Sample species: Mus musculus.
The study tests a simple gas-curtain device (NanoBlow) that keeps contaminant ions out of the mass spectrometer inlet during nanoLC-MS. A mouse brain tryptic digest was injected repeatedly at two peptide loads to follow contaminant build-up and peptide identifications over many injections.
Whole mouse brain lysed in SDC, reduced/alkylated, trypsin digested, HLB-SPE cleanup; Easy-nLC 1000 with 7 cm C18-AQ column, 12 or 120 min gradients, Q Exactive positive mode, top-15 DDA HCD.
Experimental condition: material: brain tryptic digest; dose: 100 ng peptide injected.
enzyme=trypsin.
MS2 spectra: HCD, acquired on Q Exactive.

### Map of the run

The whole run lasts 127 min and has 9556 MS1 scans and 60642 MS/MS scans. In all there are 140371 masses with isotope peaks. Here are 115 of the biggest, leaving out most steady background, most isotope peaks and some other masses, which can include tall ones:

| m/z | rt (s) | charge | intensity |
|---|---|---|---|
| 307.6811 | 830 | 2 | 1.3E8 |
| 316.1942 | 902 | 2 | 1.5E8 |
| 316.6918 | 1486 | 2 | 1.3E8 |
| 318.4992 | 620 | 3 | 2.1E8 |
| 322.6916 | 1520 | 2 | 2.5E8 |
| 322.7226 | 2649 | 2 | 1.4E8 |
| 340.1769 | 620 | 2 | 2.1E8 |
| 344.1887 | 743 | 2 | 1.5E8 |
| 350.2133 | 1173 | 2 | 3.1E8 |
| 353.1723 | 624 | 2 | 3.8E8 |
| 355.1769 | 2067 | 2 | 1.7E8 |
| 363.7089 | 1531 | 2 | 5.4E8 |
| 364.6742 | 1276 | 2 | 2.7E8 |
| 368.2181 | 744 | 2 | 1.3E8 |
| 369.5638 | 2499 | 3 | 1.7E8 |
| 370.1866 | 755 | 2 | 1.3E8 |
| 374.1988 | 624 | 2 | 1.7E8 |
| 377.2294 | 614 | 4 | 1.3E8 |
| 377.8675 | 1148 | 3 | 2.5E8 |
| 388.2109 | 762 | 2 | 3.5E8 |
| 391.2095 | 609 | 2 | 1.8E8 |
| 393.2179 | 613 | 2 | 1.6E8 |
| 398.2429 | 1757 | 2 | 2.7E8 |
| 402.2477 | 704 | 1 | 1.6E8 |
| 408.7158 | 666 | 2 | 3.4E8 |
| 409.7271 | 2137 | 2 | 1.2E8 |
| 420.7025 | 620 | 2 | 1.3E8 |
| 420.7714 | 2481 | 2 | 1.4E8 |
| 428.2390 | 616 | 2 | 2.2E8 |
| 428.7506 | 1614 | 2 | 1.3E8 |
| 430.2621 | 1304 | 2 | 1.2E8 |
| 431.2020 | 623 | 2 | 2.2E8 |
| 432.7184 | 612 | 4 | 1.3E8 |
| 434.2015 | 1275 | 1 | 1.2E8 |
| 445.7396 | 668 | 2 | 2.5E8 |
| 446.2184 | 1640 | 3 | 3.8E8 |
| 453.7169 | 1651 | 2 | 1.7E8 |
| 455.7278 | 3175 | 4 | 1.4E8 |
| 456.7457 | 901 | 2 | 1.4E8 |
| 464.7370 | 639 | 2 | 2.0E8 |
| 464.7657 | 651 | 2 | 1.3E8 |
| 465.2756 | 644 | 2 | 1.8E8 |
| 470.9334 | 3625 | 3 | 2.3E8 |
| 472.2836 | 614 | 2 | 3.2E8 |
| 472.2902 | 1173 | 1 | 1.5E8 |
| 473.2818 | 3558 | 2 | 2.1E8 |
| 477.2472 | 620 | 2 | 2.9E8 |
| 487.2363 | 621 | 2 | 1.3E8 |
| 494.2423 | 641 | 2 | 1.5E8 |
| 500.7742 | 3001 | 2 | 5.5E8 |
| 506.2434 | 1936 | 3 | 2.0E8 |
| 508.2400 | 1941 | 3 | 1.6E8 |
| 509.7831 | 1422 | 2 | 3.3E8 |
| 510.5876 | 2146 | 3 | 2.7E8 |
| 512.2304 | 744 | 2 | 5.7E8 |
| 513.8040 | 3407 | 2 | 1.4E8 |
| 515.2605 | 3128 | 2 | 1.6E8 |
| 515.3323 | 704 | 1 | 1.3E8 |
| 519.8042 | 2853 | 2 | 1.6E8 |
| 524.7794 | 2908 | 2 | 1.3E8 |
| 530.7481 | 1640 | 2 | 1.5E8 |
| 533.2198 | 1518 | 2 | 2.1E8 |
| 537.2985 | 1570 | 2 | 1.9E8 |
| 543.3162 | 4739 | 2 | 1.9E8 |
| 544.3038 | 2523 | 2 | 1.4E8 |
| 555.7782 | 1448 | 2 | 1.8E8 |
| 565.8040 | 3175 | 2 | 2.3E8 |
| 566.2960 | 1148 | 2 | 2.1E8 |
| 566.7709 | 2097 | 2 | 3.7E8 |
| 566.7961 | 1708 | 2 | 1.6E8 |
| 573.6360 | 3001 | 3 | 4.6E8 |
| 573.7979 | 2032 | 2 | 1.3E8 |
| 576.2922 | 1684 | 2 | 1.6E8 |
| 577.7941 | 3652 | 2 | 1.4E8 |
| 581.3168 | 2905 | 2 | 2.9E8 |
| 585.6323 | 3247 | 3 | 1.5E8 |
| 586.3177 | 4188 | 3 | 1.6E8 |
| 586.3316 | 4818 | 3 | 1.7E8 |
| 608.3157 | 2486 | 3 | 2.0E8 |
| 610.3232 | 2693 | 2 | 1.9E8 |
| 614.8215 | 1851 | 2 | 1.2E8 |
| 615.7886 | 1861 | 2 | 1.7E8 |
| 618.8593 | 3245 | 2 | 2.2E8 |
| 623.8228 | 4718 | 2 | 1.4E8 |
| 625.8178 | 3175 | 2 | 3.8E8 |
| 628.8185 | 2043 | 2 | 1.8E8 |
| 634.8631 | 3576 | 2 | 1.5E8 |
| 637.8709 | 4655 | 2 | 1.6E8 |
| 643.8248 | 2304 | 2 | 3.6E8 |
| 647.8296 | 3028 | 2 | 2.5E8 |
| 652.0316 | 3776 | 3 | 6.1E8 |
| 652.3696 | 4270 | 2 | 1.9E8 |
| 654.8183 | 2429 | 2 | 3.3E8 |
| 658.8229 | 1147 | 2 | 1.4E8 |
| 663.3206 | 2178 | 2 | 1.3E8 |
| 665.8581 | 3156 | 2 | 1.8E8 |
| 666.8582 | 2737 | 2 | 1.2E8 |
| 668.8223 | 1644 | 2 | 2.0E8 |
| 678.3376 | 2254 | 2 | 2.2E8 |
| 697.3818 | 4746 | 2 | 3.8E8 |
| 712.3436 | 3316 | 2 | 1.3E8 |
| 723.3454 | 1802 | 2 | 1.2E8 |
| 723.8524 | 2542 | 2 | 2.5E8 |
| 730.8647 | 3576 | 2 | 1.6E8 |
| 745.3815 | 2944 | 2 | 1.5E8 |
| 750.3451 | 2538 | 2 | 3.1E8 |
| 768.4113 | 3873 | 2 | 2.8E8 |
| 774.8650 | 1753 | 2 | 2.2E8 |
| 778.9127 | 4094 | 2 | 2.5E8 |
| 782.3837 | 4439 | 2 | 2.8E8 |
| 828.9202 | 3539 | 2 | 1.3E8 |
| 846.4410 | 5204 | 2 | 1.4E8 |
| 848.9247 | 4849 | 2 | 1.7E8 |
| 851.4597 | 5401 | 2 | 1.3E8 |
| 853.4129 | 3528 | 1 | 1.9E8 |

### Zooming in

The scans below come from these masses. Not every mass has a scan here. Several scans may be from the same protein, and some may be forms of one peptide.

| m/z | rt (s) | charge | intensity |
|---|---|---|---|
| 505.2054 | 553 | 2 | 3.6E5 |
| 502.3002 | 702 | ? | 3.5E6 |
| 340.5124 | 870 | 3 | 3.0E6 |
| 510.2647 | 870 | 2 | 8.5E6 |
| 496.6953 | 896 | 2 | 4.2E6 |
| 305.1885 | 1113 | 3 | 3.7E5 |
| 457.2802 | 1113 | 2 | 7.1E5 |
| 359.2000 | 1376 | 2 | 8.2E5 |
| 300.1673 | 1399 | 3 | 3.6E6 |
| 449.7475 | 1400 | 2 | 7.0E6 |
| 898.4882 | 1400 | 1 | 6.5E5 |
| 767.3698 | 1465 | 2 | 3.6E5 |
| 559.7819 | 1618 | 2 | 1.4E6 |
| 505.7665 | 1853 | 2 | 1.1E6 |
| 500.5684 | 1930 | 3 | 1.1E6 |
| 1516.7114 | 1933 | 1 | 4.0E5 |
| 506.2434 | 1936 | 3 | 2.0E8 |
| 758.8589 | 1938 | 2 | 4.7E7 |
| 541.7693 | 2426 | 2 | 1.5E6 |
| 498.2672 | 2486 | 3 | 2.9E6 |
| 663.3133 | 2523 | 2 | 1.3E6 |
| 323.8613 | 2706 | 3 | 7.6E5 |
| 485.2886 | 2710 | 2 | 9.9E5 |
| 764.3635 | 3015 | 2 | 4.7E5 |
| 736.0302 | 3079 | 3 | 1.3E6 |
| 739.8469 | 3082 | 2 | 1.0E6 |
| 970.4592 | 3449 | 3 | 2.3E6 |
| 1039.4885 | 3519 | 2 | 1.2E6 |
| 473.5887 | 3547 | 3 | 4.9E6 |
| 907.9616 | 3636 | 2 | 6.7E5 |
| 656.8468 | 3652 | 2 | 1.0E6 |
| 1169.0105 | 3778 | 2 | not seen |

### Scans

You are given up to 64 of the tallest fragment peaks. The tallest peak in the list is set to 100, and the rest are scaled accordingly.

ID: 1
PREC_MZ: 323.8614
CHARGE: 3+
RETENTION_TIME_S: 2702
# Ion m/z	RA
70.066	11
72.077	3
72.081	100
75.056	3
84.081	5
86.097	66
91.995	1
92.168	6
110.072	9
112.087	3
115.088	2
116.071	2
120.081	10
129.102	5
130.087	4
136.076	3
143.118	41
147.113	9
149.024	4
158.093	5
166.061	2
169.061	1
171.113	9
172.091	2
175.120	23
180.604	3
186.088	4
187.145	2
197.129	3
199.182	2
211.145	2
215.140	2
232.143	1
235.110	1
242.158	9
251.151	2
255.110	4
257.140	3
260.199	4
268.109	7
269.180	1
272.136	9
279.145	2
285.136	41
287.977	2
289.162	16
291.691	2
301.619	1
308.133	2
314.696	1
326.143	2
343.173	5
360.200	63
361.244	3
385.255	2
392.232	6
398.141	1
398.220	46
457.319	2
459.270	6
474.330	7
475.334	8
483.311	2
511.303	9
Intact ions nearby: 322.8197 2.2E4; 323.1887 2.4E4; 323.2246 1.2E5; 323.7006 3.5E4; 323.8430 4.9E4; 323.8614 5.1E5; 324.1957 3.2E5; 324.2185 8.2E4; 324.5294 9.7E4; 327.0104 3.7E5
Fragment annotation: 175.120 (y1) | 289.162 (y2) | 360.200 (y3) | 180.604 (y3++) | 459.270 (y4) | 285.136 (b2) | 398.220 (b3) | 511.303 (b4) | 158.093 (y1-NH3) | 272.136 (y2-NH3) | 343.173 (y3-NH3) | 172.091 (y3-NH3++) | 257.140 (a2) | 483.311 (a4) | 143.118 (int VA-CO) | 171.113 (int VA) | 186.088 (int AN) | 251.151 (int HL) | 72.081 (Imm-V) | 86.097 (Imm-L/I) | 110.072 (Imm-H) | 112.087 (Imm-R-NH3) | 120.081 (Imm-F)
Plausible peptides:
1. FHLLVANR (0.99)
From: TOM1-like protein 2 (Tom1l2, Q5SRX1)

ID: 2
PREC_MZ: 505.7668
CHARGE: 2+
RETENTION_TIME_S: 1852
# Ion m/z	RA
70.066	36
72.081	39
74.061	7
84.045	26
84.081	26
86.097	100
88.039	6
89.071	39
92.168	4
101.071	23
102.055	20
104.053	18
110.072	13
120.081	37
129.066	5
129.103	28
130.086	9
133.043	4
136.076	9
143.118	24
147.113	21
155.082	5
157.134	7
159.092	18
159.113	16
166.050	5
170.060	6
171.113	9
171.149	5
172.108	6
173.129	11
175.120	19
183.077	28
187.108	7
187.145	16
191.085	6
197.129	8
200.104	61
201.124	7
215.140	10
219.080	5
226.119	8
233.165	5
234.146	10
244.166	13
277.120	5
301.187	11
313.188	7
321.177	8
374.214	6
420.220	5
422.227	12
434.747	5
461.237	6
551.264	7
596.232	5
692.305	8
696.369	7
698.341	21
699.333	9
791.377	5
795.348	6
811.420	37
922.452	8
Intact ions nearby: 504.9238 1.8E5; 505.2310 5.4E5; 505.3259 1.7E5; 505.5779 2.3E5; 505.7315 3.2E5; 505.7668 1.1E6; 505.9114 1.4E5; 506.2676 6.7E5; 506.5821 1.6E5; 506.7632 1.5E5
Fragment annotation: 147.113 (y1) | 234.146 (y2) | 321.177 (y3) | 422.227 (y4) | 551.264 (y5) | 698.341 (y6) | 811.420 (y7) | 200.104 (b2) | 313.188 (b3) | 129.103 (y1-H2O) | 130.086 (y1-NH3) | 922.452 (y8-NH3) | 461.237 (y8-H2O++) | 183.077 (b2-NH3) | 172.108 (a2) | 74.061 (Imm-T) | 84.045 (Imm-E-H2O) | 84.081 (Imm-K-NH3) | 86.097 (Imm-L/I) | 101.071 (Imm-Q) | 102.055 (Imm-E) | 120.081 (Imm-F)
Plausible peptides:
1. AQLFETSSK (0.99)
From: Ras-related protein Rab-24 (Rab24, P35290)

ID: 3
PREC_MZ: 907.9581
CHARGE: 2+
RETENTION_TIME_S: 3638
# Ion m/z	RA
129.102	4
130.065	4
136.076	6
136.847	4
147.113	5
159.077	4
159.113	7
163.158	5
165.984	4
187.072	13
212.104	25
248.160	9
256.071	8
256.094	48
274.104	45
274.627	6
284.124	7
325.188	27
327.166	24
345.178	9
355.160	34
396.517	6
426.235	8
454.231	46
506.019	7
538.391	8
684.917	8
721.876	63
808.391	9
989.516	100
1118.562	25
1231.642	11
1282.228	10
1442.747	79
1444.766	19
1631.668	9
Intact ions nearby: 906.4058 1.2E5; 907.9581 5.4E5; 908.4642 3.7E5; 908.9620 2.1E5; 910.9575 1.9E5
Fragment annotation: 147.113 (y1) | 248.160 (y2) | 989.516 (y9) | 1118.562 (y10) | 1231.642 (y11) | 1442.747 (y13) | 721.876 (y13++) | 187.072 (b2) | 274.104 (b3) | 129.102 (y1-H2O) | 256.094 (b3-H2O) | 355.160 (b4-H2O) | 808.391 (b8-H2O) | 159.077 (a2) | 212.104 (int PN) | 325.188 (int PNL) | 454.231 (int PNLE)
Plausible peptides:
1. ADSVPNLEPSEESLVTK (0.99)
From: Endoplasmic reticulum junction formation protein lunapark (Lnpk, Q7TQ95)

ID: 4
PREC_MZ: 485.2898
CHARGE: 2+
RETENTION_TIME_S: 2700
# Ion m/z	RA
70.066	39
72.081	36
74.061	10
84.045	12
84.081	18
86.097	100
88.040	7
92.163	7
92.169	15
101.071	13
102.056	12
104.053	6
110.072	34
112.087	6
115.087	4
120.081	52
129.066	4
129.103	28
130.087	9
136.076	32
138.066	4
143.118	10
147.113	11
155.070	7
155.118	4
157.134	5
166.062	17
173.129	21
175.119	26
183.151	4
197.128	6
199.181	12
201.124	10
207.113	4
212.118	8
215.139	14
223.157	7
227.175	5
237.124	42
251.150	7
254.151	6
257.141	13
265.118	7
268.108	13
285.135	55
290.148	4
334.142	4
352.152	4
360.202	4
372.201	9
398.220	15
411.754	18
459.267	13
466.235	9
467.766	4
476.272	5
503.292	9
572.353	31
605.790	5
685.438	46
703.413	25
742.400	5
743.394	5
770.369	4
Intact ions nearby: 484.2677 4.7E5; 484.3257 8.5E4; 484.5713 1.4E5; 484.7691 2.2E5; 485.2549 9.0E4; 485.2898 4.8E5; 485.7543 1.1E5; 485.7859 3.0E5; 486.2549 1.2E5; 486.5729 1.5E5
The same neutral mass as scan 1, at another charge and at about the same time. The peaks in common include that scan's b2, b3, y1, y3 and y4.
Fragment annotation: 175.119 (y1) | 360.202 (y3) | 459.267 (y4) | 572.353 (y5) | 685.438 (y6) | 411.754 (y7++) | 285.135 (b2) | 398.220 (b3) | 257.141 (a2) | 199.181 (int LL-CO) | 223.157 (int HL-CO) | 227.175 (int LL) | 251.150 (int HL) | 72.081 (Imm-V) | 86.097 (Imm-L/I) | 110.072 (Imm-H) | 112.087 (Imm-R-NH3) | 120.081 (Imm-F)
Plausible peptides:
1. FHLLVANR (0.99)
From: TOM1-like protein 2 (Tom1l2, Q5SRX1)

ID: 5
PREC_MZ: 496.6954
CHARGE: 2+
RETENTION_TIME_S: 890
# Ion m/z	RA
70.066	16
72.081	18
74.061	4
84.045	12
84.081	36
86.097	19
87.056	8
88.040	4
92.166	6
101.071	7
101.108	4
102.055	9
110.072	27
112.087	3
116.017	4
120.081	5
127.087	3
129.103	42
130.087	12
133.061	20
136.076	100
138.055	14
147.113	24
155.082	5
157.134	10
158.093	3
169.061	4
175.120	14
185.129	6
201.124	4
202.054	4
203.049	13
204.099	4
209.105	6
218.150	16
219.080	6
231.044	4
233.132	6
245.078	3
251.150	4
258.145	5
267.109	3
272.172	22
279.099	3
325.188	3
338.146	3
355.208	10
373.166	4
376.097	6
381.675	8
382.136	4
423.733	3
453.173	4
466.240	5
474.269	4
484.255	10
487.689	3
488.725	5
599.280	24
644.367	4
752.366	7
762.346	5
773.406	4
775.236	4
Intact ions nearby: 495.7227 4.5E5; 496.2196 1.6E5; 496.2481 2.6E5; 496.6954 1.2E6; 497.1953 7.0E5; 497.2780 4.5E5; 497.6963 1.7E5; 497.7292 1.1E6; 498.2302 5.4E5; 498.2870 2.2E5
Fragment annotation: 147.113 (y1) | 218.150 (y2) | 355.208 (y3) | 484.255 (y4) | 599.280 (y5) | 762.346 (y6) | 381.675 (y6++) | 231.044 (b2) | 775.236 (b6) | 129.103 (y1-H2O) | 130.087 (y1-NH3) | 201.124 (y2-NH3) | 466.240 (y4-H2O) | 373.166 (y6-NH3++) | 376.097 (b3-H2O) | 116.017 (a1) | 203.049 (a2) | 487.689 (precursor-H2O++) | 209.105 (int HA) | 245.078 (int DE) | 267.109 (int EH) | 279.099 (int YD) | 338.146 (int EHA) | 382.136 (int DEH) | 453.173 (int DEHA) | 84.045 (Imm-E-H2O) | 84.081 (Imm-K-NH3) | 88.040 (Imm-D) | 101.108 (Imm-K) | 102.055 (Imm-E) | 110.072 (Imm-H) | 136.076 (Imm-Y)
Plausible peptides:
1. C[Pyro-carbamidomethyl]SYDEHAK (0.75)
From: Albumin (Alb, P07724), if the peptide is right

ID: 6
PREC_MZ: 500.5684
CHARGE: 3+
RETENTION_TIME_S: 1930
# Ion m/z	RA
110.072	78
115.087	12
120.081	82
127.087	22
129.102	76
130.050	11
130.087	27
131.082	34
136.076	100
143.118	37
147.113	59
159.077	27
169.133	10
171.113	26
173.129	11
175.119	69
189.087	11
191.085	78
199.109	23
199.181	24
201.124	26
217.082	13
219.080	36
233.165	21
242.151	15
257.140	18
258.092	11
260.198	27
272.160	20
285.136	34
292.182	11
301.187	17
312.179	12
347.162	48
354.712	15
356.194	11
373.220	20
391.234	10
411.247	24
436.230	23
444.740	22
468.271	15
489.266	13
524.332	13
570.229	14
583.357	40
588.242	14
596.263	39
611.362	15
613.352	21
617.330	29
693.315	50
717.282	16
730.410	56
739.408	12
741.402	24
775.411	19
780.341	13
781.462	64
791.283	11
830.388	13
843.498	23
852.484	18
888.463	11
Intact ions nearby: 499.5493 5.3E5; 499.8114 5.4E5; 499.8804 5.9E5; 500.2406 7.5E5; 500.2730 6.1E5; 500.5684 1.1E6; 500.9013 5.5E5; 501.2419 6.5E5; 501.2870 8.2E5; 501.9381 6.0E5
Fragment annotation: 175.119 (y1) | 312.179 (y2) | 411.247 (y3) | 524.332 (y4) | 611.362 (y5) | 354.712 (y6++) | 110.072 (Imm-H) | 136.076 (Imm-Y)
Plausible peptides:
1. [Gln->pyro-Glu]-QEYDESGPSIVHR (0.99)
From: Actin, cytoplasmic 2 (Actg1, P63260) (or a close relative)

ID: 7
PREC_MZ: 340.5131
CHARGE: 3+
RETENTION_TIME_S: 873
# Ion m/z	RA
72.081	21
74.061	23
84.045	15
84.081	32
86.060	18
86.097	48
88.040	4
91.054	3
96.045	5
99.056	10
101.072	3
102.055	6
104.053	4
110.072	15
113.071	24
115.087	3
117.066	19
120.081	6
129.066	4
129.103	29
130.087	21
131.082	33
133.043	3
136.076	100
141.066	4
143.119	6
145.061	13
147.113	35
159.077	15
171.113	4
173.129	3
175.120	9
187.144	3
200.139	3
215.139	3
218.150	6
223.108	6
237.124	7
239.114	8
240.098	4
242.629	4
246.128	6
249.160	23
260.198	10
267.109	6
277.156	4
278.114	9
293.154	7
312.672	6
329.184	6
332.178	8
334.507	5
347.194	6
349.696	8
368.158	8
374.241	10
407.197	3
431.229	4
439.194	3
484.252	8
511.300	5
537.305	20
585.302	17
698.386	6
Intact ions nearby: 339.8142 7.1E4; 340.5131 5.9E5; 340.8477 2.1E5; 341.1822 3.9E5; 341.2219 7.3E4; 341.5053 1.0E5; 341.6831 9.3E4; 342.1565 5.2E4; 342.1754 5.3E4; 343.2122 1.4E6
Fragment annotation: 147.113 (y1) | 74.061 (y1++) | 218.150 (y2) | 347.194 (y3) | 484.252 (y4) | 242.629 (y4++) | 585.302 (y5) | 293.154 (y5++) | 698.386 (y6) | 349.696 (y6++) | 431.229 (y7++) | 159.077 (b2) | 129.103 (y1-H2O) | 130.087 (y1-NH3) | 200.139 (y2-H2O) | 329.184 (y3-H2O) | 141.066 (b2-H2O) | 131.082 (a2) | 334.507 (precursor-H2O+++) | 187.144 (int LT-CO) | 215.139 (int LT) | 239.114 (int TH) | 249.160 (int YL-CO) | 267.109 (int HE) | 277.156 (int YL) | 368.158 (int THE) | 439.194 (int THEA) | 84.045 (Imm-E-H2O) | 84.081 (Imm-K-NH3) | 86.097 (Imm-L/I) | 102.055 (Imm-E) | 110.072 (Imm-H) | 136.076 (Imm-Y)
Plausible peptides:
1. GTYLTHEAK (0.99)
From: Cell adhesion molecule 3 (Cadm3, Q99N28)

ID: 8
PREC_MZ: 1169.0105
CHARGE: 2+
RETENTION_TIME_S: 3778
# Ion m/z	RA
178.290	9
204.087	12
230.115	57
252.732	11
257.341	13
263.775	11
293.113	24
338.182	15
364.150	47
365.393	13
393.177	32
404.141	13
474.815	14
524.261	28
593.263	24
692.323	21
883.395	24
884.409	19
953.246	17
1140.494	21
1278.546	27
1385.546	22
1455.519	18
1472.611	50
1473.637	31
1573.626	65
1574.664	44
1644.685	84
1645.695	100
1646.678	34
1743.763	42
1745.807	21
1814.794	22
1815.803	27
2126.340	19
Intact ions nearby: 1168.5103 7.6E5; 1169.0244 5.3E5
Fragment annotation: 338.182 (y2) | 524.261 (y3) | 883.395 (y6) | 1140.494 (y8) | 1472.611 (y11) | 1644.685 (y13) | 1743.763 (y14) | 1814.794 (y15) | 230.115 (b2) | 393.177 (b3) | 692.323 (b6) | 293.113 (int YE) | 364.150 (int YEA) | 1645.695 (y13 isotope) | 1815.803 (y15 isotope)
Plausible peptides:
1. TQYEAVATSNMQETEEWYR via the M+1 peak (0.85)
From: Glial fibrillary acidic protein (Gfap, P03995)

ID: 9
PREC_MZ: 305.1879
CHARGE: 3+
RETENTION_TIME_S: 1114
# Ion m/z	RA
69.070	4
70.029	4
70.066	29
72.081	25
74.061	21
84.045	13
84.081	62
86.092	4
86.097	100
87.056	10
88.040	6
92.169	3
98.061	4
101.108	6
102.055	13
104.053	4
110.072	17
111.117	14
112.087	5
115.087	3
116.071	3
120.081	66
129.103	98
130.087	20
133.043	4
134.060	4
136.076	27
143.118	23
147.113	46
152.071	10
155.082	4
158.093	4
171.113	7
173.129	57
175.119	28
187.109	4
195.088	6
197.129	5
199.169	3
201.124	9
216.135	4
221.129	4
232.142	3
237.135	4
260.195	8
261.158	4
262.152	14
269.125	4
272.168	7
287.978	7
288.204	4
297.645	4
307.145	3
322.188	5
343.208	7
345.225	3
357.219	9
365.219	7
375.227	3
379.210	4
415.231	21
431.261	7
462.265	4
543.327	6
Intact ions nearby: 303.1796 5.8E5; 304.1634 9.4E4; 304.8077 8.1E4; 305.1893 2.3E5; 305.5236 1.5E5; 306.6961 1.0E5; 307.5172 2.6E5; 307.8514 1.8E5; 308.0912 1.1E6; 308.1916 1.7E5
Fragment annotation: 147.113 (y1) | 74.061 (y1++) | 261.158 (y2) | 415.231 (y4) | 543.327 (y5) | 272.168 (y5++) | 357.219 (y7++) | 201.124 (b2) | 129.103 (y1-H2O) | 130.087 (y1-NH3) | 173.129 (a2) | 269.125 (int PGN) | 70.066 (Imm-P) | 84.081 (Imm-K-NH3) | 86.097 (Imm-L/I) | 87.056 (Imm-N) | 101.108 (Imm-K)
Plausible peptides:
1. SLGLKPGNK (0.99)
From: Eukaryotic translation elongation factor 1 epsilon-1 (Eef1e1, Q9D1M4)

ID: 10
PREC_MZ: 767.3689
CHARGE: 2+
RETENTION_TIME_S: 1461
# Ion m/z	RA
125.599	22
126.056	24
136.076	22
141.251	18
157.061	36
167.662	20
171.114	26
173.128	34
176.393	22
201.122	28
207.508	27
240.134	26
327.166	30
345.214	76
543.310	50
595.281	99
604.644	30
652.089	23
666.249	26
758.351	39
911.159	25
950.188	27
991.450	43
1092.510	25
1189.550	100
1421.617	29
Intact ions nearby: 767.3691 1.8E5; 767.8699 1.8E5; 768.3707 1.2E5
Fragment annotation: 345.214 (y3) | 543.310 (y5) | 991.450 (y9) | 1092.510 (y10) | 1189.550 (y11) | 595.281 (y11++) | 171.114 (b2) | 240.134 (b3-H2O) | 327.166 (b4-H2O) | 758.351 (precursor-H2O++)
Plausible peptides:
1. LGSSPTSSC[Carbamidomethyl]NPTPTK (0.90)
From: Cytospin-B (Specc1, Q5SXY1)

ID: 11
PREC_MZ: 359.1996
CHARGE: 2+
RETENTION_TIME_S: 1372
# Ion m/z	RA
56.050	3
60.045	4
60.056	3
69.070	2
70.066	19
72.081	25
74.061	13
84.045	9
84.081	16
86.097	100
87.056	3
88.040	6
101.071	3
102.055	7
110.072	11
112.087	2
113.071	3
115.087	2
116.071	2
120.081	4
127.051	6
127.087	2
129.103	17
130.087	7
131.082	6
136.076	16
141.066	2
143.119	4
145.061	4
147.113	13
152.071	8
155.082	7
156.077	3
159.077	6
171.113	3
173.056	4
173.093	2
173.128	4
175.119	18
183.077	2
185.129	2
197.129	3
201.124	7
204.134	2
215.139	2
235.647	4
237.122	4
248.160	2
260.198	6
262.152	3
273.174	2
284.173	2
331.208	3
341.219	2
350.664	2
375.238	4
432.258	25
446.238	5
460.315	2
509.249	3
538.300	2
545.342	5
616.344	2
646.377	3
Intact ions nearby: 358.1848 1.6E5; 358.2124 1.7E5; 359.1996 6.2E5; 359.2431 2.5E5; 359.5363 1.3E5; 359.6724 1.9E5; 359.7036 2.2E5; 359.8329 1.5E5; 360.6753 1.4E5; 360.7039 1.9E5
Fragment annotation: 147.113 (y1) | 446.238 (y4) | 616.344 (y6) | 159.077 (b2) | 129.103 (y1-H2O) | 130.087 (y1-NH3) | 141.066 (b2-H2O) | 74.061 (a1) | 131.082 (a2) | 84.045 (Imm-Q-NH3) | 84.081 (Imm-K-NH3) | 86.097 (Imm-L/I) | 87.056 (Imm-N) | 101.071 (Imm-Q)
Plausible peptides:
1. TGLGQNK (0.55)
2. GDIGLSR (0.20)

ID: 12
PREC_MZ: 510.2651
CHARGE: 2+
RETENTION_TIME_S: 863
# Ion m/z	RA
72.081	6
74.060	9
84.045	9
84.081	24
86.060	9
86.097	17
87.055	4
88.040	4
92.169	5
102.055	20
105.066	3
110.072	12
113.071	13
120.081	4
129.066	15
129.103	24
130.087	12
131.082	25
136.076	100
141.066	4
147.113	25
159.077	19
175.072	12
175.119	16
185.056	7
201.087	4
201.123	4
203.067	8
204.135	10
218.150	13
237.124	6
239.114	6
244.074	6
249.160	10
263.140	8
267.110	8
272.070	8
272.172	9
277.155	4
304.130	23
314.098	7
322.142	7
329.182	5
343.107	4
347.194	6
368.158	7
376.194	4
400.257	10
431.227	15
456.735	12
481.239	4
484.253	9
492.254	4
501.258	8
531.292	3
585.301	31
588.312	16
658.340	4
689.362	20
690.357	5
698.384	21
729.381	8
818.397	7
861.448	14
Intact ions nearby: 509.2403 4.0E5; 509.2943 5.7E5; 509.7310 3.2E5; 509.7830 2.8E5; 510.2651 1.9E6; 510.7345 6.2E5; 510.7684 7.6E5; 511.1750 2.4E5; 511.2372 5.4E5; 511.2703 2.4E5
Same neutral mass as scan 7, in a different charge state and at about the same time. The peaks in common include scan 7's b2, y1, y2, y3, y4, y5, y6 and y7++.
Fragment annotation: 147.113 (y1) | 218.150 (y2) | 347.194 (y3) | 484.253 (y4) | 585.301 (y5) | 698.384 (y6) | 861.448 (y7) | 431.227 (y7++) | 159.077 (b2) | 322.142 (b3) | 129.103 (y1-H2O) | 130.087 (y1-NH3) | 201.123 (y2-NH3) | 329.182 (y3-H2O) | 141.066 (b2-H2O) | 304.130 (b3-H2O) | 131.082 (a2) | 501.258 (precursor-H2O++) | 201.087 (int EA) | 239.114 (int TH) | 249.160 (int YL-CO) | 267.110 (int HE) | 277.155 (int YL) | 368.158 (int THE) | 481.239 (int LTHE) | 74.060 (Imm-T) | 84.045 (Imm-E-H2O) | 84.081 (Imm-K-NH3) | 86.097 (Imm-L/I) | 102.055 (Imm-E) | 110.072 (Imm-H) | 136.076 (Imm-Y)
Plausible peptides:
1. GTYLTHEAK (0.99)
From: Cell adhesion molecule 3 (Cadm3, Q99N28)
Likely interfering peptide: DSETGENIR, charge 2, m/z 510.74; its peaks: 175.119 (y1) | 203.067 (b2) | 531.292 (y4) | 588.312 (y5) | 689.362 (y6) | 818.397 (y7)

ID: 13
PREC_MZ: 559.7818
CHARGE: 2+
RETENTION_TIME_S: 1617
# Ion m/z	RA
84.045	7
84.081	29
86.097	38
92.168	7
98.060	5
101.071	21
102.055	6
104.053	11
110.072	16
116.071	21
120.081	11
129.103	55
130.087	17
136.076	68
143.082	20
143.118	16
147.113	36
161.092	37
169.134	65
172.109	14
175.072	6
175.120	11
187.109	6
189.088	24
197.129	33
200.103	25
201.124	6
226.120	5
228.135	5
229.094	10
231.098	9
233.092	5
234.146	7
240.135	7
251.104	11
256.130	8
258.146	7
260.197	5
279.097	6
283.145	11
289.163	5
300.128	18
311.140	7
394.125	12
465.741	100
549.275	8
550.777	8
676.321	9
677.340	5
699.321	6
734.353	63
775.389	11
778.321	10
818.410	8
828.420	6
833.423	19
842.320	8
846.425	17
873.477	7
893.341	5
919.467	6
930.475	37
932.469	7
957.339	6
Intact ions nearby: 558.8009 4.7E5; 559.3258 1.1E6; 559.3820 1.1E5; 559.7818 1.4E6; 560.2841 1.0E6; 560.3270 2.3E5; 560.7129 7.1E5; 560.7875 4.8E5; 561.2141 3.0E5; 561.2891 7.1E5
Fragment annotation: 147.113 (y1) | 549.275 (y4) | 734.353 (y6) | 833.423 (y7) | 930.475 (y8) | 465.741 (y8++) | 189.088 (b2) | 129.103 (y1-H2O) | 130.087 (y1-NH3) | 161.092 (a2) | 258.146 (a3) | 550.777 (precursor-H2O++) | 84.045 (Imm-E-H2O) | 84.081 (Imm-K-NH3) | 86.097 (Imm-L/I) | 101.071 (Imm-Q) | 102.055 (Imm-E)
Plausible peptides:
1. STPVGQC[Carbamidomethyl]LEK (0.99)
From: TOM1-like protein 2 (Tom1l2, Q5SRX1)

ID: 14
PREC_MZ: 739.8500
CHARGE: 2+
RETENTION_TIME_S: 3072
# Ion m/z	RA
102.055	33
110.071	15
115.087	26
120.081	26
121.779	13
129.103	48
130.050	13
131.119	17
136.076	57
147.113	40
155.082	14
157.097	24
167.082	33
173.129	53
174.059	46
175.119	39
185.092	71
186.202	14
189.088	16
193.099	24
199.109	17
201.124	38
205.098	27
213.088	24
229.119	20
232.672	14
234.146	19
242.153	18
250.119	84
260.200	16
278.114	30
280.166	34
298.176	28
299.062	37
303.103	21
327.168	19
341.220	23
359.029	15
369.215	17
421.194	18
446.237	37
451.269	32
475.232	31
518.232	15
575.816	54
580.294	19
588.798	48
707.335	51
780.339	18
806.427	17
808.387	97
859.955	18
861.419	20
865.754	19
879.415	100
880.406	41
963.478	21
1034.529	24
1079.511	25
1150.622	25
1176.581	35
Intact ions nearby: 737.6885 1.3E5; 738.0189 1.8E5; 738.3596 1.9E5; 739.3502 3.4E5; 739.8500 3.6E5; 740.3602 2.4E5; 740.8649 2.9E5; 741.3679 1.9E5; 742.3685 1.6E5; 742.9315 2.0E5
Fragment annotation: 175.119 (y1) | 707.335 (y7) | 808.387 (y8) | 879.415 (y9) | 1079.511 (y11) | 1176.581 (y12) | 588.798 (y12++) | 174.059 (b1) | 303.103 (b2) | 861.419 (y9-H2O) | 580.294 (y12-NH3++) | 280.166 (int PSL-H2O) | 298.176 (int PSL) | 369.215 (int PSLA) | 102.055 (Imm-E)
Plausible peptides:
1. [Acetyl]-MEPSLATGGSETTR (0.99)
From: Probable proton-coupled zinc antiporter SLC30A3 (Slc30a3, P97441)

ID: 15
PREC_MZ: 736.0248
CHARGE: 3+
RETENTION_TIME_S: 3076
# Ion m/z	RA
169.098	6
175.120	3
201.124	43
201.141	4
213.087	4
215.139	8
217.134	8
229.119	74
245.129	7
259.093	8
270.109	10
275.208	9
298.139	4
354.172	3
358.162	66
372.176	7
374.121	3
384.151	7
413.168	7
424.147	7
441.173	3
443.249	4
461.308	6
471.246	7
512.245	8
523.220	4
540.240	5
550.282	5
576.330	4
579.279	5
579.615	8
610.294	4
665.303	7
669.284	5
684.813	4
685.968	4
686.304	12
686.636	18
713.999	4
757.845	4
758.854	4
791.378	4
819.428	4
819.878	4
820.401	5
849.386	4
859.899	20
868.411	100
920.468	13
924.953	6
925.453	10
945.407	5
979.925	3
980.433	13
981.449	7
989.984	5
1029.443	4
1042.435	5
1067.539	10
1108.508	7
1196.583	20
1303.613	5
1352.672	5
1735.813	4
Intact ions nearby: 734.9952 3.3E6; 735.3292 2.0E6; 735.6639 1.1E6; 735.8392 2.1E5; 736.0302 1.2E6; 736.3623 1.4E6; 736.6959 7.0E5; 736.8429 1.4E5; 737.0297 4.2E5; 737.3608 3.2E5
Fragment annotation: 275.208 (y2) | 461.308 (y4) | 576.330 (y5) | 819.428 (y7) | 920.468 (y8) | 1067.539 (y9) | 1196.583 (y10) | 1352.672 (y12) | 791.378 (y14++) | 819.878 (y15++) | 1735.813 (y16) | 868.411 (y16++) | 924.953 (y17++) | 229.119 (b2) | 358.162 (b3) | 471.246 (b4) | 859.899 (y16-NH3++) | 550.282 (b5-H2O) | 201.124 (a2) | 443.249 (a4) | 259.093 (int EE) | 270.109 (int PGD) | 372.176 (int EEL) | 384.151 (int PGDN) | 441.173 (int PGDNG) | 540.240 (int PGDNGV) | 925.453 (y17++ isotope)
Plausible peptides:
1. VEELPGDNGVEFTQDDSVKK (0.99)
From: F-box only protein 2 (Fbxo2, Q80UW2)

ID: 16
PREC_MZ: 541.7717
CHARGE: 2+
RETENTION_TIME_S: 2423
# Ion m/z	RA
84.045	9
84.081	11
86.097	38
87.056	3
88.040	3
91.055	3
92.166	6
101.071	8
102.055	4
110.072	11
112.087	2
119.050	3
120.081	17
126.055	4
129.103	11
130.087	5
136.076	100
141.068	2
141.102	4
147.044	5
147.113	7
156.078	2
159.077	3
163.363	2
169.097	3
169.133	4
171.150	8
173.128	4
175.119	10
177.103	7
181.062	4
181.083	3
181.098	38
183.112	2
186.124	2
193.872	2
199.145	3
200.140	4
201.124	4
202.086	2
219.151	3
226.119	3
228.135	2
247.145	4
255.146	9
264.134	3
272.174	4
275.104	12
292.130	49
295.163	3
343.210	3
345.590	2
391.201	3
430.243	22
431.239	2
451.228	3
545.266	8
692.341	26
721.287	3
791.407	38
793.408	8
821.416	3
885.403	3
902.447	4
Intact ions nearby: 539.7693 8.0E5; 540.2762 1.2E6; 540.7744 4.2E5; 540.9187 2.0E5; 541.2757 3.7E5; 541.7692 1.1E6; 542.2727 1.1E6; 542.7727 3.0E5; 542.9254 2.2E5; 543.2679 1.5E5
Fragment annotation: 175.119 (y1) | 272.174 (y2) | 343.210 (y3) | 430.243 (y4) | 545.266 (y5) | 692.341 (y6) | 791.407 (y7) | 292.130 (b2) | 391.201 (b3) | 255.146 (y2-NH3) | 902.447 (y8-NH3) | 451.228 (y8-H2O++) | 275.104 (b2-NH3) | 264.134 (a2) | 141.068 (int SA-H2O) | 141.102 (int AP-CO) | 159.077 (int SA) | 169.097 (int AP) | 200.140 (int QV-CO) | 219.151 (int VF-CO) | 228.135 (int QV) | 247.145 (int VF) | 84.045 (Imm-Q-NH3) | 88.040 (Imm-D) | 101.071 (Imm-Q) | 112.087 (Imm-R-NH3) | 120.081 (Imm-F) | 136.076 (Imm-Y)
Plausible peptides:
1. YQVFDSAPR (0.99)
From: Ephexin-1 (Ngef, Q8CHT1)

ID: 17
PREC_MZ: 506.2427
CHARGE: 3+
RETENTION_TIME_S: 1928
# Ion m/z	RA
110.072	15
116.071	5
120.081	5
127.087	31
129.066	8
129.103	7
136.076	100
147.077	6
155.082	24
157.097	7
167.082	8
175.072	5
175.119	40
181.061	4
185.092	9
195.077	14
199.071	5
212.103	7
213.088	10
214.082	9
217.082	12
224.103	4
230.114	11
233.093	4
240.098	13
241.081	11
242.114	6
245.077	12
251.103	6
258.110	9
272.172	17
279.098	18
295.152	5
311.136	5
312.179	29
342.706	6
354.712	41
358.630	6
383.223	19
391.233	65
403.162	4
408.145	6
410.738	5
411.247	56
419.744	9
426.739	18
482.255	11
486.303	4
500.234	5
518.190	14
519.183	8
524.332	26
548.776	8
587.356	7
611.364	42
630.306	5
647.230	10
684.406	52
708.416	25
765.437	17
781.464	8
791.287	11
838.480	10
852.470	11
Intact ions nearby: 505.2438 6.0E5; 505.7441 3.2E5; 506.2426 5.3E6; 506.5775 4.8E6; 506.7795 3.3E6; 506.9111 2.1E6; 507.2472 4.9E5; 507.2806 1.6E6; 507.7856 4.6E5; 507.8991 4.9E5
Against scan 6, the neutral mass is about 17.02 Da heavier. Shared peaks include that scan's y1, y2, y3, y4, y5 and y6++.
Fragment annotation: 175.119 (y1) | 312.179 (y2) | 411.247 (y3) | 524.332 (y4) | 611.364 (y5) | 708.416 (y6) | 354.712 (y6++) | 765.437 (y7) | 383.223 (y7++) | 852.470 (y8) | 426.739 (y8++) | 548.776 (y10++) | 630.306 (y11++) | 258.110 (b2) | 295.152 (y2-NH3) | 482.255 (y9-H2O++) | 240.098 (b2-H2O) | 241.081 (b2-NH3) | 403.162 (b3-H2O) | 518.190 (b4-H2O) | 647.230 (b5-H2O) | 791.287 (b7-H2O) | 230.114 (a2) | 500.234 (precursor-H2O+++) | 127.087 (int GP-CO) | 155.082 (int GP) | 157.097 (int PS-CO) | 167.082 (int PS-H2O) | 185.092 (int PS) | 199.071 (int ES-H2O) | 217.082 (int ES) | 224.103 (int SGP-H2O) | 242.114 (int SGP) | 245.077 (int DE) | 251.103 (int YD-CO) | 279.098 (int YD) | 110.072 (Imm-H) | 136.076 (Imm-Y)
Plausible peptides:
1. QEYDESGPSIVHR (0.99)
From: Actin, cytoplasmic 2 (Actg1, P63260) (or a close relative)

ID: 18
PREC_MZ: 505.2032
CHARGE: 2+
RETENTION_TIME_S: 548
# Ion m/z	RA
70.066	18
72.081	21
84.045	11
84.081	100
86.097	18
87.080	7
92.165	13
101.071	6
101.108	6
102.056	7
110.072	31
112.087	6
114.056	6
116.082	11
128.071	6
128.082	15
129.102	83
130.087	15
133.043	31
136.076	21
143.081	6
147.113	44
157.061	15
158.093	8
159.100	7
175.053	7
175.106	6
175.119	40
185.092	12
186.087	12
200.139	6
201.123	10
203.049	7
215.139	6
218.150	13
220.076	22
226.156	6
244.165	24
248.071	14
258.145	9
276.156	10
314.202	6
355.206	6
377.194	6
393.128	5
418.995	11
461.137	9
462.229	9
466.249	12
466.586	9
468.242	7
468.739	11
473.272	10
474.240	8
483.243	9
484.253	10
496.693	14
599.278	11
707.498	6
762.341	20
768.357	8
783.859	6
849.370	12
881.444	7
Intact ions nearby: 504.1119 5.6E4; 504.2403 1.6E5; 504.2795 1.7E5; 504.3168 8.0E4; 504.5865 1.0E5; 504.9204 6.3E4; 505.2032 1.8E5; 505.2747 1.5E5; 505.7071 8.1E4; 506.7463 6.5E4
Fragment annotation: 147.113 (y1) | 218.150 (y2) | 355.206 (y3) | 484.253 (y4) | 599.278 (y5) | 762.341 (y6) | 849.370 (y7) | 248.071 (b2) | 129.102 (y1-H2O) | 130.087 (y1-NH3) | 200.139 (y2-H2O) | 201.123 (y2-NH3) | 466.249 (y4-H2O) | 393.128 (b3-H2O) | 133.043 (a1) | 220.076 (a2) | 496.693 (precursor-NH3++) | 84.045 (Imm-E-H2O) | 84.081 (Imm-K-NH3) | 101.108 (Imm-K) | 102.056 (Imm-E) | 110.072 (Imm-H) | 136.076 (Imm-Y)
Plausible peptides:
1. C[Carbamidomethyl]SYDEHAK (0.90)
From: Albumin (Alb, P07724)

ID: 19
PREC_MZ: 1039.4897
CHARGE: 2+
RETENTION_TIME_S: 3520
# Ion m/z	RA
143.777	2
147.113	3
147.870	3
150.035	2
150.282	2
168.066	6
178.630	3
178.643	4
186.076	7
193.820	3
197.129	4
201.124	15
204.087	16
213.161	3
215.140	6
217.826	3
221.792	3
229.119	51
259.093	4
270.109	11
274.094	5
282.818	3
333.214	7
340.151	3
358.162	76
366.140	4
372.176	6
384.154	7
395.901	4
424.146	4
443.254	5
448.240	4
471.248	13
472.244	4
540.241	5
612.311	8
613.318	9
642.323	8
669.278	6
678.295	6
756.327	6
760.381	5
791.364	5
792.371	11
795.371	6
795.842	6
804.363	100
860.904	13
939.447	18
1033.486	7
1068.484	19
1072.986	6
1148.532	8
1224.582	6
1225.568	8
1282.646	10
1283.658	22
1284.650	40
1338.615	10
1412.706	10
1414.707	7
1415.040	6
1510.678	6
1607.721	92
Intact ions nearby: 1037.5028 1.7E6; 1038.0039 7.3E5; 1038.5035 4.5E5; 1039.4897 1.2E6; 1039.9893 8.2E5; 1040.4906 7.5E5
Compared with scan 15, the neutral mass is about 128.09 Da lighter. Recurring here: scan 15's b2, b3 and b4. Shifted by that mass: scan 15's y4 to 333.214 (y3 here), y5 to 448.240 (y4 here), y8 to 792.371 (y7 here), y9 to 939.447 (y8 here), y10 to 1068.484 (y9 here).
Fragment annotation: 147.113 (y1) | 333.214 (y3) | 448.240 (y4) | 792.371 (y7) | 939.447 (y8) | 1068.484 (y9) | 1224.582 (y11) | 1338.615 (y12) | 1510.678 (y14) | 1607.721 (y15) | 804.363 (y15++) | 860.904 (y16++) | 229.119 (b2) | 358.162 (b3) | 471.248 (b4) | 795.371 (y15-H2O++) | 795.842 (y15-NH3++) | 340.151 (b3-H2O) | 201.124 (a2) | 443.254 (a4) | 259.093 (int EE) | 270.109 (int PGD) | 372.176 (int EEL) | 384.154 (int PGDN) | 540.241 (int PGDNGV)
Plausible peptides:
1. VEELPGDNGVEFTQDDSVK (0.99)
From: F-box only protein 2 (Fbxo2, Q80UW2)

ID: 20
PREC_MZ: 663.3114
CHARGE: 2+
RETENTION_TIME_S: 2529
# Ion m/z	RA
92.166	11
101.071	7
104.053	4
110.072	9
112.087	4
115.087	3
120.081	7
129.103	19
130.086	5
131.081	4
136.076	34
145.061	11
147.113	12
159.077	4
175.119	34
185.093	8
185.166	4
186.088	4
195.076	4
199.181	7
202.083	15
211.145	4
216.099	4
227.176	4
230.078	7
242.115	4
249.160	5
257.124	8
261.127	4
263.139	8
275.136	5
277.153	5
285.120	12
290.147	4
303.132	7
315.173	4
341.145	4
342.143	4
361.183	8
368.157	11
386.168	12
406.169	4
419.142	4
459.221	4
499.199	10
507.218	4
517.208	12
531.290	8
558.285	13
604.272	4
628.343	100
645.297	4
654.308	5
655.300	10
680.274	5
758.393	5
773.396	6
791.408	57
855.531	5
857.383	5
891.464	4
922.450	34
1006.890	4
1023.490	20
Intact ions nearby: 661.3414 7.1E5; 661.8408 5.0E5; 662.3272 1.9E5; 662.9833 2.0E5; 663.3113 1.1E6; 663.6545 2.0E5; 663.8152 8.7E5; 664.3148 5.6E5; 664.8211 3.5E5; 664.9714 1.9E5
Fragment annotation: 175.119 (y1) | 290.147 (y2) | 361.183 (y3) | 531.290 (y5) | 628.343 (y6) | 791.408 (y7) | 922.450 (y8) | 1023.490 (y9) | 145.061 (b2) | 202.083 (b3) | 303.132 (b4) | 773.396 (y7-H2O) | 285.120 (b4-H2O) | 386.168 (b5-H2O) | 517.208 (b6-H2O) | 680.274 (b7-H2O) | 275.136 (a4) | 654.308 (precursor-H2O++) | 131.081 (int GT-CO) | 159.077 (int GT) | 216.099 (int GGT) | 104.053 (Imm-M) | 112.087 (Imm-R-NH3) | 136.076 (Imm-Y)
Plausible peptides:
1. SGGTTMYPGIADR (0.50)
2. SGGTTMYPGLADR (0.50)
From: Actin, cytoplasmic 2 (Actg1, P63260) (or a close relative)

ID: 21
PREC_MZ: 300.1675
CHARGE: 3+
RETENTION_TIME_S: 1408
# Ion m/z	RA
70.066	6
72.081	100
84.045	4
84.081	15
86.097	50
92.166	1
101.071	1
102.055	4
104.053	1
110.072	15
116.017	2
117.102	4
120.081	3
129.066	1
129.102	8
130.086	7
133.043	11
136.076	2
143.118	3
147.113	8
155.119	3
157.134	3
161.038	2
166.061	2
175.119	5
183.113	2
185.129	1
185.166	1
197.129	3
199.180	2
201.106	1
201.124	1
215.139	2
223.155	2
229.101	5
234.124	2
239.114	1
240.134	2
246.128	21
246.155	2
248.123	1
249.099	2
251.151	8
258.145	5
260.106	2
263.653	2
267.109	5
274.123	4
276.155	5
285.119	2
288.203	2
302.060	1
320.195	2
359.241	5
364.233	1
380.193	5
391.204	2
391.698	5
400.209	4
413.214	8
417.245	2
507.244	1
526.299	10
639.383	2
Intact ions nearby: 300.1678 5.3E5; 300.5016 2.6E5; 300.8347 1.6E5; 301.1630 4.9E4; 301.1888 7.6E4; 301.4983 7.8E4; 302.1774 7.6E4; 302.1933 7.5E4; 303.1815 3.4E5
Fragment annotation: 147.113 (y1) | 276.155 (y2) | 413.214 (y3) | 526.299 (y4) | 263.653 (y4++) | 639.383 (y5) | 320.195 (y5++) | 400.209 (y6++) | 260.106 (b2) | 129.102 (y1-H2O) | 130.086 (y1-NH3) | 258.145 (y2-H2O) | 391.204 (y6-H2O++) | 391.698 (y6-NH3++) | 223.155 (int LH-CO) | 239.114 (int HE-CO) | 246.128 (int C[Carbamidomethyl]L-CO) | 249.099 (int HE-H2O) | 251.151 (int LH) | 267.109 (int HE) | 274.123 (int C[Carbamidomethyl]L) | 364.233 (int LLH) | 380.193 (int LHE) | 72.081 (Imm-V) | 84.045 (Imm-E-H2O) | 84.081 (Imm-K-NH3) | 86.097 (Imm-L/I) | 102.055 (Imm-E) | 110.072 (Imm-H) | 133.043 (Imm-C(cam))
Plausible peptides:
1. VC[Carbamidomethyl]LLHEK (0.99)
From: Albumin (Alb, P07724)

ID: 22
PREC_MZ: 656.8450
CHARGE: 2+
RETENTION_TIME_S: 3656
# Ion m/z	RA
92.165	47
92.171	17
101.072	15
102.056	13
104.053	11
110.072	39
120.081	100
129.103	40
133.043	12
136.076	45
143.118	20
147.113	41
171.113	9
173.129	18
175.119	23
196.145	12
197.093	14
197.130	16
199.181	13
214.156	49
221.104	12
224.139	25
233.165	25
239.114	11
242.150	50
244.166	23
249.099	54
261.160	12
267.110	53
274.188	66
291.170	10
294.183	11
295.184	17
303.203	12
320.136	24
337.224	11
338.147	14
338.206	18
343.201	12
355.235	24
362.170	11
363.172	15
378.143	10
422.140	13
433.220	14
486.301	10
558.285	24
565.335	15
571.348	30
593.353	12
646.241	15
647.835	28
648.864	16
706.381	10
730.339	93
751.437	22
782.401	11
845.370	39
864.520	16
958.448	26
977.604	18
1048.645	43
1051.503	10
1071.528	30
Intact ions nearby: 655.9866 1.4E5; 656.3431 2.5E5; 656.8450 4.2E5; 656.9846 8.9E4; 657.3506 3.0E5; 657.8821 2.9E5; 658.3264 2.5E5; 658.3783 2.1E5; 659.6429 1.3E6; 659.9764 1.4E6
Fragment annotation: 175.119 (y1) | 274.188 (y2) | 730.339 (y6) | 845.370 (y7) | 958.448 (y8) | 1071.528 (y9) | 242.150 (b2) | 355.235 (b3) | 224.139 (b2-H2O) | 337.224 (b3-H2O) | 338.206 (b3-NH3) | 565.335 (b5-H2O) | 101.072 (a1) | 214.156 (a2) | 647.835 (precursor-H2O++) | 102.056 (Imm-E)
Plausible peptides:
1. QLLIDPEDDVR (0.99)
From: Cadherin-2 (Cdh2, P15116) (or a close relative)

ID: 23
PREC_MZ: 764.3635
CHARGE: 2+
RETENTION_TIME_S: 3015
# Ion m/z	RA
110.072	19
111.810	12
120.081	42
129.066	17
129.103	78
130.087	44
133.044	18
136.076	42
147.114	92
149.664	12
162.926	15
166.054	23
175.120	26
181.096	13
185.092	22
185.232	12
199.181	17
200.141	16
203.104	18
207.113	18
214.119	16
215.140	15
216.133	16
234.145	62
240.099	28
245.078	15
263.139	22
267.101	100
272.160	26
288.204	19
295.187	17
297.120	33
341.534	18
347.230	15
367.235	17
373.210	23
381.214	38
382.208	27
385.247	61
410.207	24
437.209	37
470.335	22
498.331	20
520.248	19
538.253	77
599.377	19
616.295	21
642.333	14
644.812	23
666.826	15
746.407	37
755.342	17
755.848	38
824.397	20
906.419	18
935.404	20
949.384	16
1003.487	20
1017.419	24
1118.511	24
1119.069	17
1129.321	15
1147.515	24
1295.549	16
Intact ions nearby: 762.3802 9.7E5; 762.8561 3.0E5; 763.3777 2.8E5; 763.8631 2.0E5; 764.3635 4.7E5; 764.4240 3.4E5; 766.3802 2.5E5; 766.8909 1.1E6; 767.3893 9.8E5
Fragment annotation: 147.114 (y1) | 234.145 (y2) | 381.214 (y3) | 1003.487 (y8) | 1118.511 (y9) | 616.295 (y10++) | 644.812 (y11++) | 240.099 (b2) | 297.120 (b3) | 410.207 (b4) | 1147.515 (b10) | 129.103 (y1-H2O) | 130.087 (y1-NH3) | 216.133 (y2-H2O) | 382.208 (a4) | 755.342 (precursor-H2O++) | 755.848 (precursor-NH3++) | 110.072 (Imm-H) | 120.081 (Imm-F)
Plausible peptides:
1. [Gln->pyro-Glu]-QQGLDENHELFSK (0.99)
From: a variant or close relative of Gamma-adducin (Add3, Q9QYB5)

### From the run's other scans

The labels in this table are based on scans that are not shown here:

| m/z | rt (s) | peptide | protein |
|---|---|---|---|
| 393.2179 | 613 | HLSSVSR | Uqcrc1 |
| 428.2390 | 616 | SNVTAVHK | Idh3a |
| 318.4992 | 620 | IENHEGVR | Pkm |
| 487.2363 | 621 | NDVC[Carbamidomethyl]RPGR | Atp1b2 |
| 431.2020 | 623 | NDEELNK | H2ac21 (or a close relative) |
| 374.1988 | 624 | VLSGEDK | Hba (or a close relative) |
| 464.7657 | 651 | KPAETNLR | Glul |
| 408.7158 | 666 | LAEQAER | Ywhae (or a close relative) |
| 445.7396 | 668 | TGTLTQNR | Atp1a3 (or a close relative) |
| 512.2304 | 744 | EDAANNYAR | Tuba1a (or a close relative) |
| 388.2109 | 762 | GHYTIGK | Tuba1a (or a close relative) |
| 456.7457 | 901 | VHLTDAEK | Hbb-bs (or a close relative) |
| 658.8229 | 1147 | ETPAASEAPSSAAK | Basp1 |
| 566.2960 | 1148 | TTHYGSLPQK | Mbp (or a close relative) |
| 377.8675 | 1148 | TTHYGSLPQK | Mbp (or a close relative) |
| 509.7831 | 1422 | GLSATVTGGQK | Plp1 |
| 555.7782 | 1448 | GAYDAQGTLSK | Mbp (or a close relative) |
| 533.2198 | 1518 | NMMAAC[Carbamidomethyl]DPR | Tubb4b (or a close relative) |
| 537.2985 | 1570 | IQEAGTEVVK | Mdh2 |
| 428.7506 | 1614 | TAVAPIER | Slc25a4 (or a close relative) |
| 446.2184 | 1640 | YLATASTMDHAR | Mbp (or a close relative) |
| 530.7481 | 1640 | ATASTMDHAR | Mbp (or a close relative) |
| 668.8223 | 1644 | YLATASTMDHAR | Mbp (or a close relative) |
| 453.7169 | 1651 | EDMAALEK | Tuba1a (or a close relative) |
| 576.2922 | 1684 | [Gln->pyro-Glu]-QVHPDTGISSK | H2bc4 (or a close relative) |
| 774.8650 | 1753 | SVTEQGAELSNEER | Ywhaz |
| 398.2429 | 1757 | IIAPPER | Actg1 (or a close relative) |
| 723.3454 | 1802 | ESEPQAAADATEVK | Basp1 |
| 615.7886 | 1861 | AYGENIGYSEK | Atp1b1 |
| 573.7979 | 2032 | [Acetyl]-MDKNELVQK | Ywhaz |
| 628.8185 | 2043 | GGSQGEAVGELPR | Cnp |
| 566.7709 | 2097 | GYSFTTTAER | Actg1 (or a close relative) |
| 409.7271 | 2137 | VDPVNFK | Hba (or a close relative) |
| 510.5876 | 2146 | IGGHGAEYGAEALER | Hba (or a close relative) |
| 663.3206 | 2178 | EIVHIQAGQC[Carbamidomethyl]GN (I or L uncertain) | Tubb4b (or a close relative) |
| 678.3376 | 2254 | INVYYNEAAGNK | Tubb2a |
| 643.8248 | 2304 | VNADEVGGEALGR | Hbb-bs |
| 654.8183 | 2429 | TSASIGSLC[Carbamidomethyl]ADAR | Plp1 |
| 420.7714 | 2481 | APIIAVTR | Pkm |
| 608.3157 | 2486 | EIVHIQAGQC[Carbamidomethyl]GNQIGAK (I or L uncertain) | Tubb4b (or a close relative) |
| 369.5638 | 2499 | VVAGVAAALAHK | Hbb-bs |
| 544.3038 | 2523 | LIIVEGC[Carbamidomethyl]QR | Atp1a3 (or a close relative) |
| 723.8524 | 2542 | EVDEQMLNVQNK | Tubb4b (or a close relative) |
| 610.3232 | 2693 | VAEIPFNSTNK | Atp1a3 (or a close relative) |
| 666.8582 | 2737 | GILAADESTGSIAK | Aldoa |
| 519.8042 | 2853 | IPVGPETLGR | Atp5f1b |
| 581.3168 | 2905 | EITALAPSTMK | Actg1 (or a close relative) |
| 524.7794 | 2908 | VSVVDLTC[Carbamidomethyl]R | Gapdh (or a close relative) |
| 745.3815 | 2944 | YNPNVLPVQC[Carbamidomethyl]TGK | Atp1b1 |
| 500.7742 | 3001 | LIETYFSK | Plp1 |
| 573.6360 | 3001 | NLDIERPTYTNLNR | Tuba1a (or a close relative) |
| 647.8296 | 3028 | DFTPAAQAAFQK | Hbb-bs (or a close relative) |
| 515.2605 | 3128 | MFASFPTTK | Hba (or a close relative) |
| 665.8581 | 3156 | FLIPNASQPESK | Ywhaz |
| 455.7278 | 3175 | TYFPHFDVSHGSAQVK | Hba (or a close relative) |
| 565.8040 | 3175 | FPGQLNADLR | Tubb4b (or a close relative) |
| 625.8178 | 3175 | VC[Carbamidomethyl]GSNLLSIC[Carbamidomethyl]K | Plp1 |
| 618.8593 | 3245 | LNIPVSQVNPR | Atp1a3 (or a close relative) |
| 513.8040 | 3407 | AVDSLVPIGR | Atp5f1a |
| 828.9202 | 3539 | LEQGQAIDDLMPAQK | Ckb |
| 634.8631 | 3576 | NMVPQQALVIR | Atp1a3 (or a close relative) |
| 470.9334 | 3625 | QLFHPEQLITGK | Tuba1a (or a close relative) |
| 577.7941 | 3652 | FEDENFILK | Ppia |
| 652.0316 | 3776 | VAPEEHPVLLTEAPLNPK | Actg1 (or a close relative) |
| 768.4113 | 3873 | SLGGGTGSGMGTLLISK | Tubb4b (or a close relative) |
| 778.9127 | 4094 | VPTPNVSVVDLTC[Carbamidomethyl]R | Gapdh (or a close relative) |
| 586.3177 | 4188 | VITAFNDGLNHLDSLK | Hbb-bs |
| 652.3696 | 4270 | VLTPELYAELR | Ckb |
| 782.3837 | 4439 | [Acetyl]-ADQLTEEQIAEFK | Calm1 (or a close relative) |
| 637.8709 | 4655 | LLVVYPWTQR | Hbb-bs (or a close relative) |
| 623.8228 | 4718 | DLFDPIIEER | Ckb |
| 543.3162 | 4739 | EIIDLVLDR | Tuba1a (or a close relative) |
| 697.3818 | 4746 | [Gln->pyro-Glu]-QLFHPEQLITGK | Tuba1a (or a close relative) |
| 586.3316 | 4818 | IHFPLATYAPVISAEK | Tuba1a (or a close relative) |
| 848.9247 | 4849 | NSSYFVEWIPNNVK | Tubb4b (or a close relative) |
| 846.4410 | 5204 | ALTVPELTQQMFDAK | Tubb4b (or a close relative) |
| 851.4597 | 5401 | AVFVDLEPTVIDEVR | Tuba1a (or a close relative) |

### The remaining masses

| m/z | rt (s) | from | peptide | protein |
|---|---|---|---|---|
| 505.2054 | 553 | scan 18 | C[Carbamidomethyl]SYDEHAK | Alb |
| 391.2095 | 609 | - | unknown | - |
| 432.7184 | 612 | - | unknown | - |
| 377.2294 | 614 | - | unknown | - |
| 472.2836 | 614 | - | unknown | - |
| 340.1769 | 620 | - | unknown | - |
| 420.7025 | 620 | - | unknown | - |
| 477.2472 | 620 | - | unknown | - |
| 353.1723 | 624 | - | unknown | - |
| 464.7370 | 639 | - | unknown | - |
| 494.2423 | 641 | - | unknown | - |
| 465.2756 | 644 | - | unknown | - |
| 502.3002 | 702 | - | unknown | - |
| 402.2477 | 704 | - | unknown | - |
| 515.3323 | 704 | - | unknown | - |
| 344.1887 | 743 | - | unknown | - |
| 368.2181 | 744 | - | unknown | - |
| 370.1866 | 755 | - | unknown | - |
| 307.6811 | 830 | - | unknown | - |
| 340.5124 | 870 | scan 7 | GTYLTHEAK | Cadm3 |
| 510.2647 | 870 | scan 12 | GTYLTHEAK | Cadm3 |
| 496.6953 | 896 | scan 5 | C[Pyro-carbamidomethyl]SYDEHAK (uncertain) | Alb, if the peptide is right |
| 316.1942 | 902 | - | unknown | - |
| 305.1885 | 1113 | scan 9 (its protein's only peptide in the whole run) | SLGLKPGNK | Eef1e1 (rests on one peptide) |
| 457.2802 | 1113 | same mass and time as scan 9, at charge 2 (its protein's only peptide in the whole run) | SLGLKPGNK | Eef1e1 (rests on one peptide) |
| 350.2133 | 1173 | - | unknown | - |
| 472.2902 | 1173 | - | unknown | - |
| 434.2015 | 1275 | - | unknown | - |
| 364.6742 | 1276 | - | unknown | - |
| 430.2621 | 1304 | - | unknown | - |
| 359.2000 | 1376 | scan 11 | TGLGQNK (uncertain) | - |
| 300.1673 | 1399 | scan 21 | VC[Carbamidomethyl]LLHEK | Alb |
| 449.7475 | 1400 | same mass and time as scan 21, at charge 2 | VC[Carbamidomethyl]LLHEK | Alb |
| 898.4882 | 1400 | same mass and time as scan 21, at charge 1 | VC[Carbamidomethyl]LLHEK | Alb |
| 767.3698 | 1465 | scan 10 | LGSSPTSSC[Carbamidomethyl]NPTPTK | Specc1 |
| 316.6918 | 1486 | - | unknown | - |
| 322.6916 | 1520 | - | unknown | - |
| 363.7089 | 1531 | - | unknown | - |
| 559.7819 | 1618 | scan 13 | STPVGQC[Carbamidomethyl]LEK | Tom1l2 |
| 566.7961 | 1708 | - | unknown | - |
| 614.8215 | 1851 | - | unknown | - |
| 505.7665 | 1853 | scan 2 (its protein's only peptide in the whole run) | AQLFETSSK | Rab24 (rests on one peptide) |
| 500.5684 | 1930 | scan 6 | [Gln->pyro-Glu]-QEYDESGPSIVHR | Actg1 (or a close relative) |
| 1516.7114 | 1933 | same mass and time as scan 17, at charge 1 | QEYDESGPSIVHR | Actg1 (or a close relative) |
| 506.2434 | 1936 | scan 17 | QEYDESGPSIVHR | Actg1 (or a close relative) |
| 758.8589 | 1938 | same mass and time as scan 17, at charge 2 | QEYDESGPSIVHR | Actg1 (or a close relative) |
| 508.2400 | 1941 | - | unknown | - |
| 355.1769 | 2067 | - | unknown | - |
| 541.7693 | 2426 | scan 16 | YQVFDSAPR | Ngef |
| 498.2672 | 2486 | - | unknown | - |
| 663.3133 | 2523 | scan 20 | SGGTTMYPGIADR (I or L uncertain) | Actg1 (or a close relative) |
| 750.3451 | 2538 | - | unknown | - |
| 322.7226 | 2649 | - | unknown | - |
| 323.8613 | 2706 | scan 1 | FHLLVANR | Tom1l2 |
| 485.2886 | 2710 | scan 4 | FHLLVANR | Tom1l2 |
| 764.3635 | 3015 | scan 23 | [Gln->pyro-Glu]-QQGLDENHELFSK | a variant or close relative of Add3 |
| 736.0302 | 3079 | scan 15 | VEELPGDNGVEFTQDDSVKK | Fbxo2 |
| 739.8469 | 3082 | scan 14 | [Acetyl]-MEPSLATGGSETTR | Slc30a3 |
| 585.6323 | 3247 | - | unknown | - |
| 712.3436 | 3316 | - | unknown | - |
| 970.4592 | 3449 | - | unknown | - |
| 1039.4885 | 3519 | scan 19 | VEELPGDNGVEFTQDDSVK | Fbxo2 |
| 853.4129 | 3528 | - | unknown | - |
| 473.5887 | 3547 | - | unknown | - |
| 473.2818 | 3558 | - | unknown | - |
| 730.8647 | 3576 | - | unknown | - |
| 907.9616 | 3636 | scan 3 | ADSVPNLEPSEESLVTK | Lnpk |
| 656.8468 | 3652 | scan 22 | QLLIDPEDDVR | Cdh2 (or a close relative) |
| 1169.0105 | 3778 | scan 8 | TQYEAVATSNMQETEEWYR via the M+1 peak | Gfap |

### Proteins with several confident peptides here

- Scans 1, 4 and 13: 2 peptides of TOM1-like protein 2 (Tom1l2, Q5SRX1). These scans cover residues 10-19 and 85-92 of its 507 residues.
- Scans 6, 17 and 20: 2 peptides of Actin, cytoplasmic 2 (Actg1, P63260). These scans cover residues 300-312 and 360-372 of its 375 residues. Each could also come from a close relative.
- Scans 15 and 19: 2 peptides of F-box only protein 2 (Fbxo2, Q80UW2). These scans cover residues 152-171 of its 297 residues.
- Scans 18 and 21: 2 peptides of Albumin (Alb, P07724). These scans cover residues 58-65 and 484-490 of its 608 residues. Scan 5 may belong here too.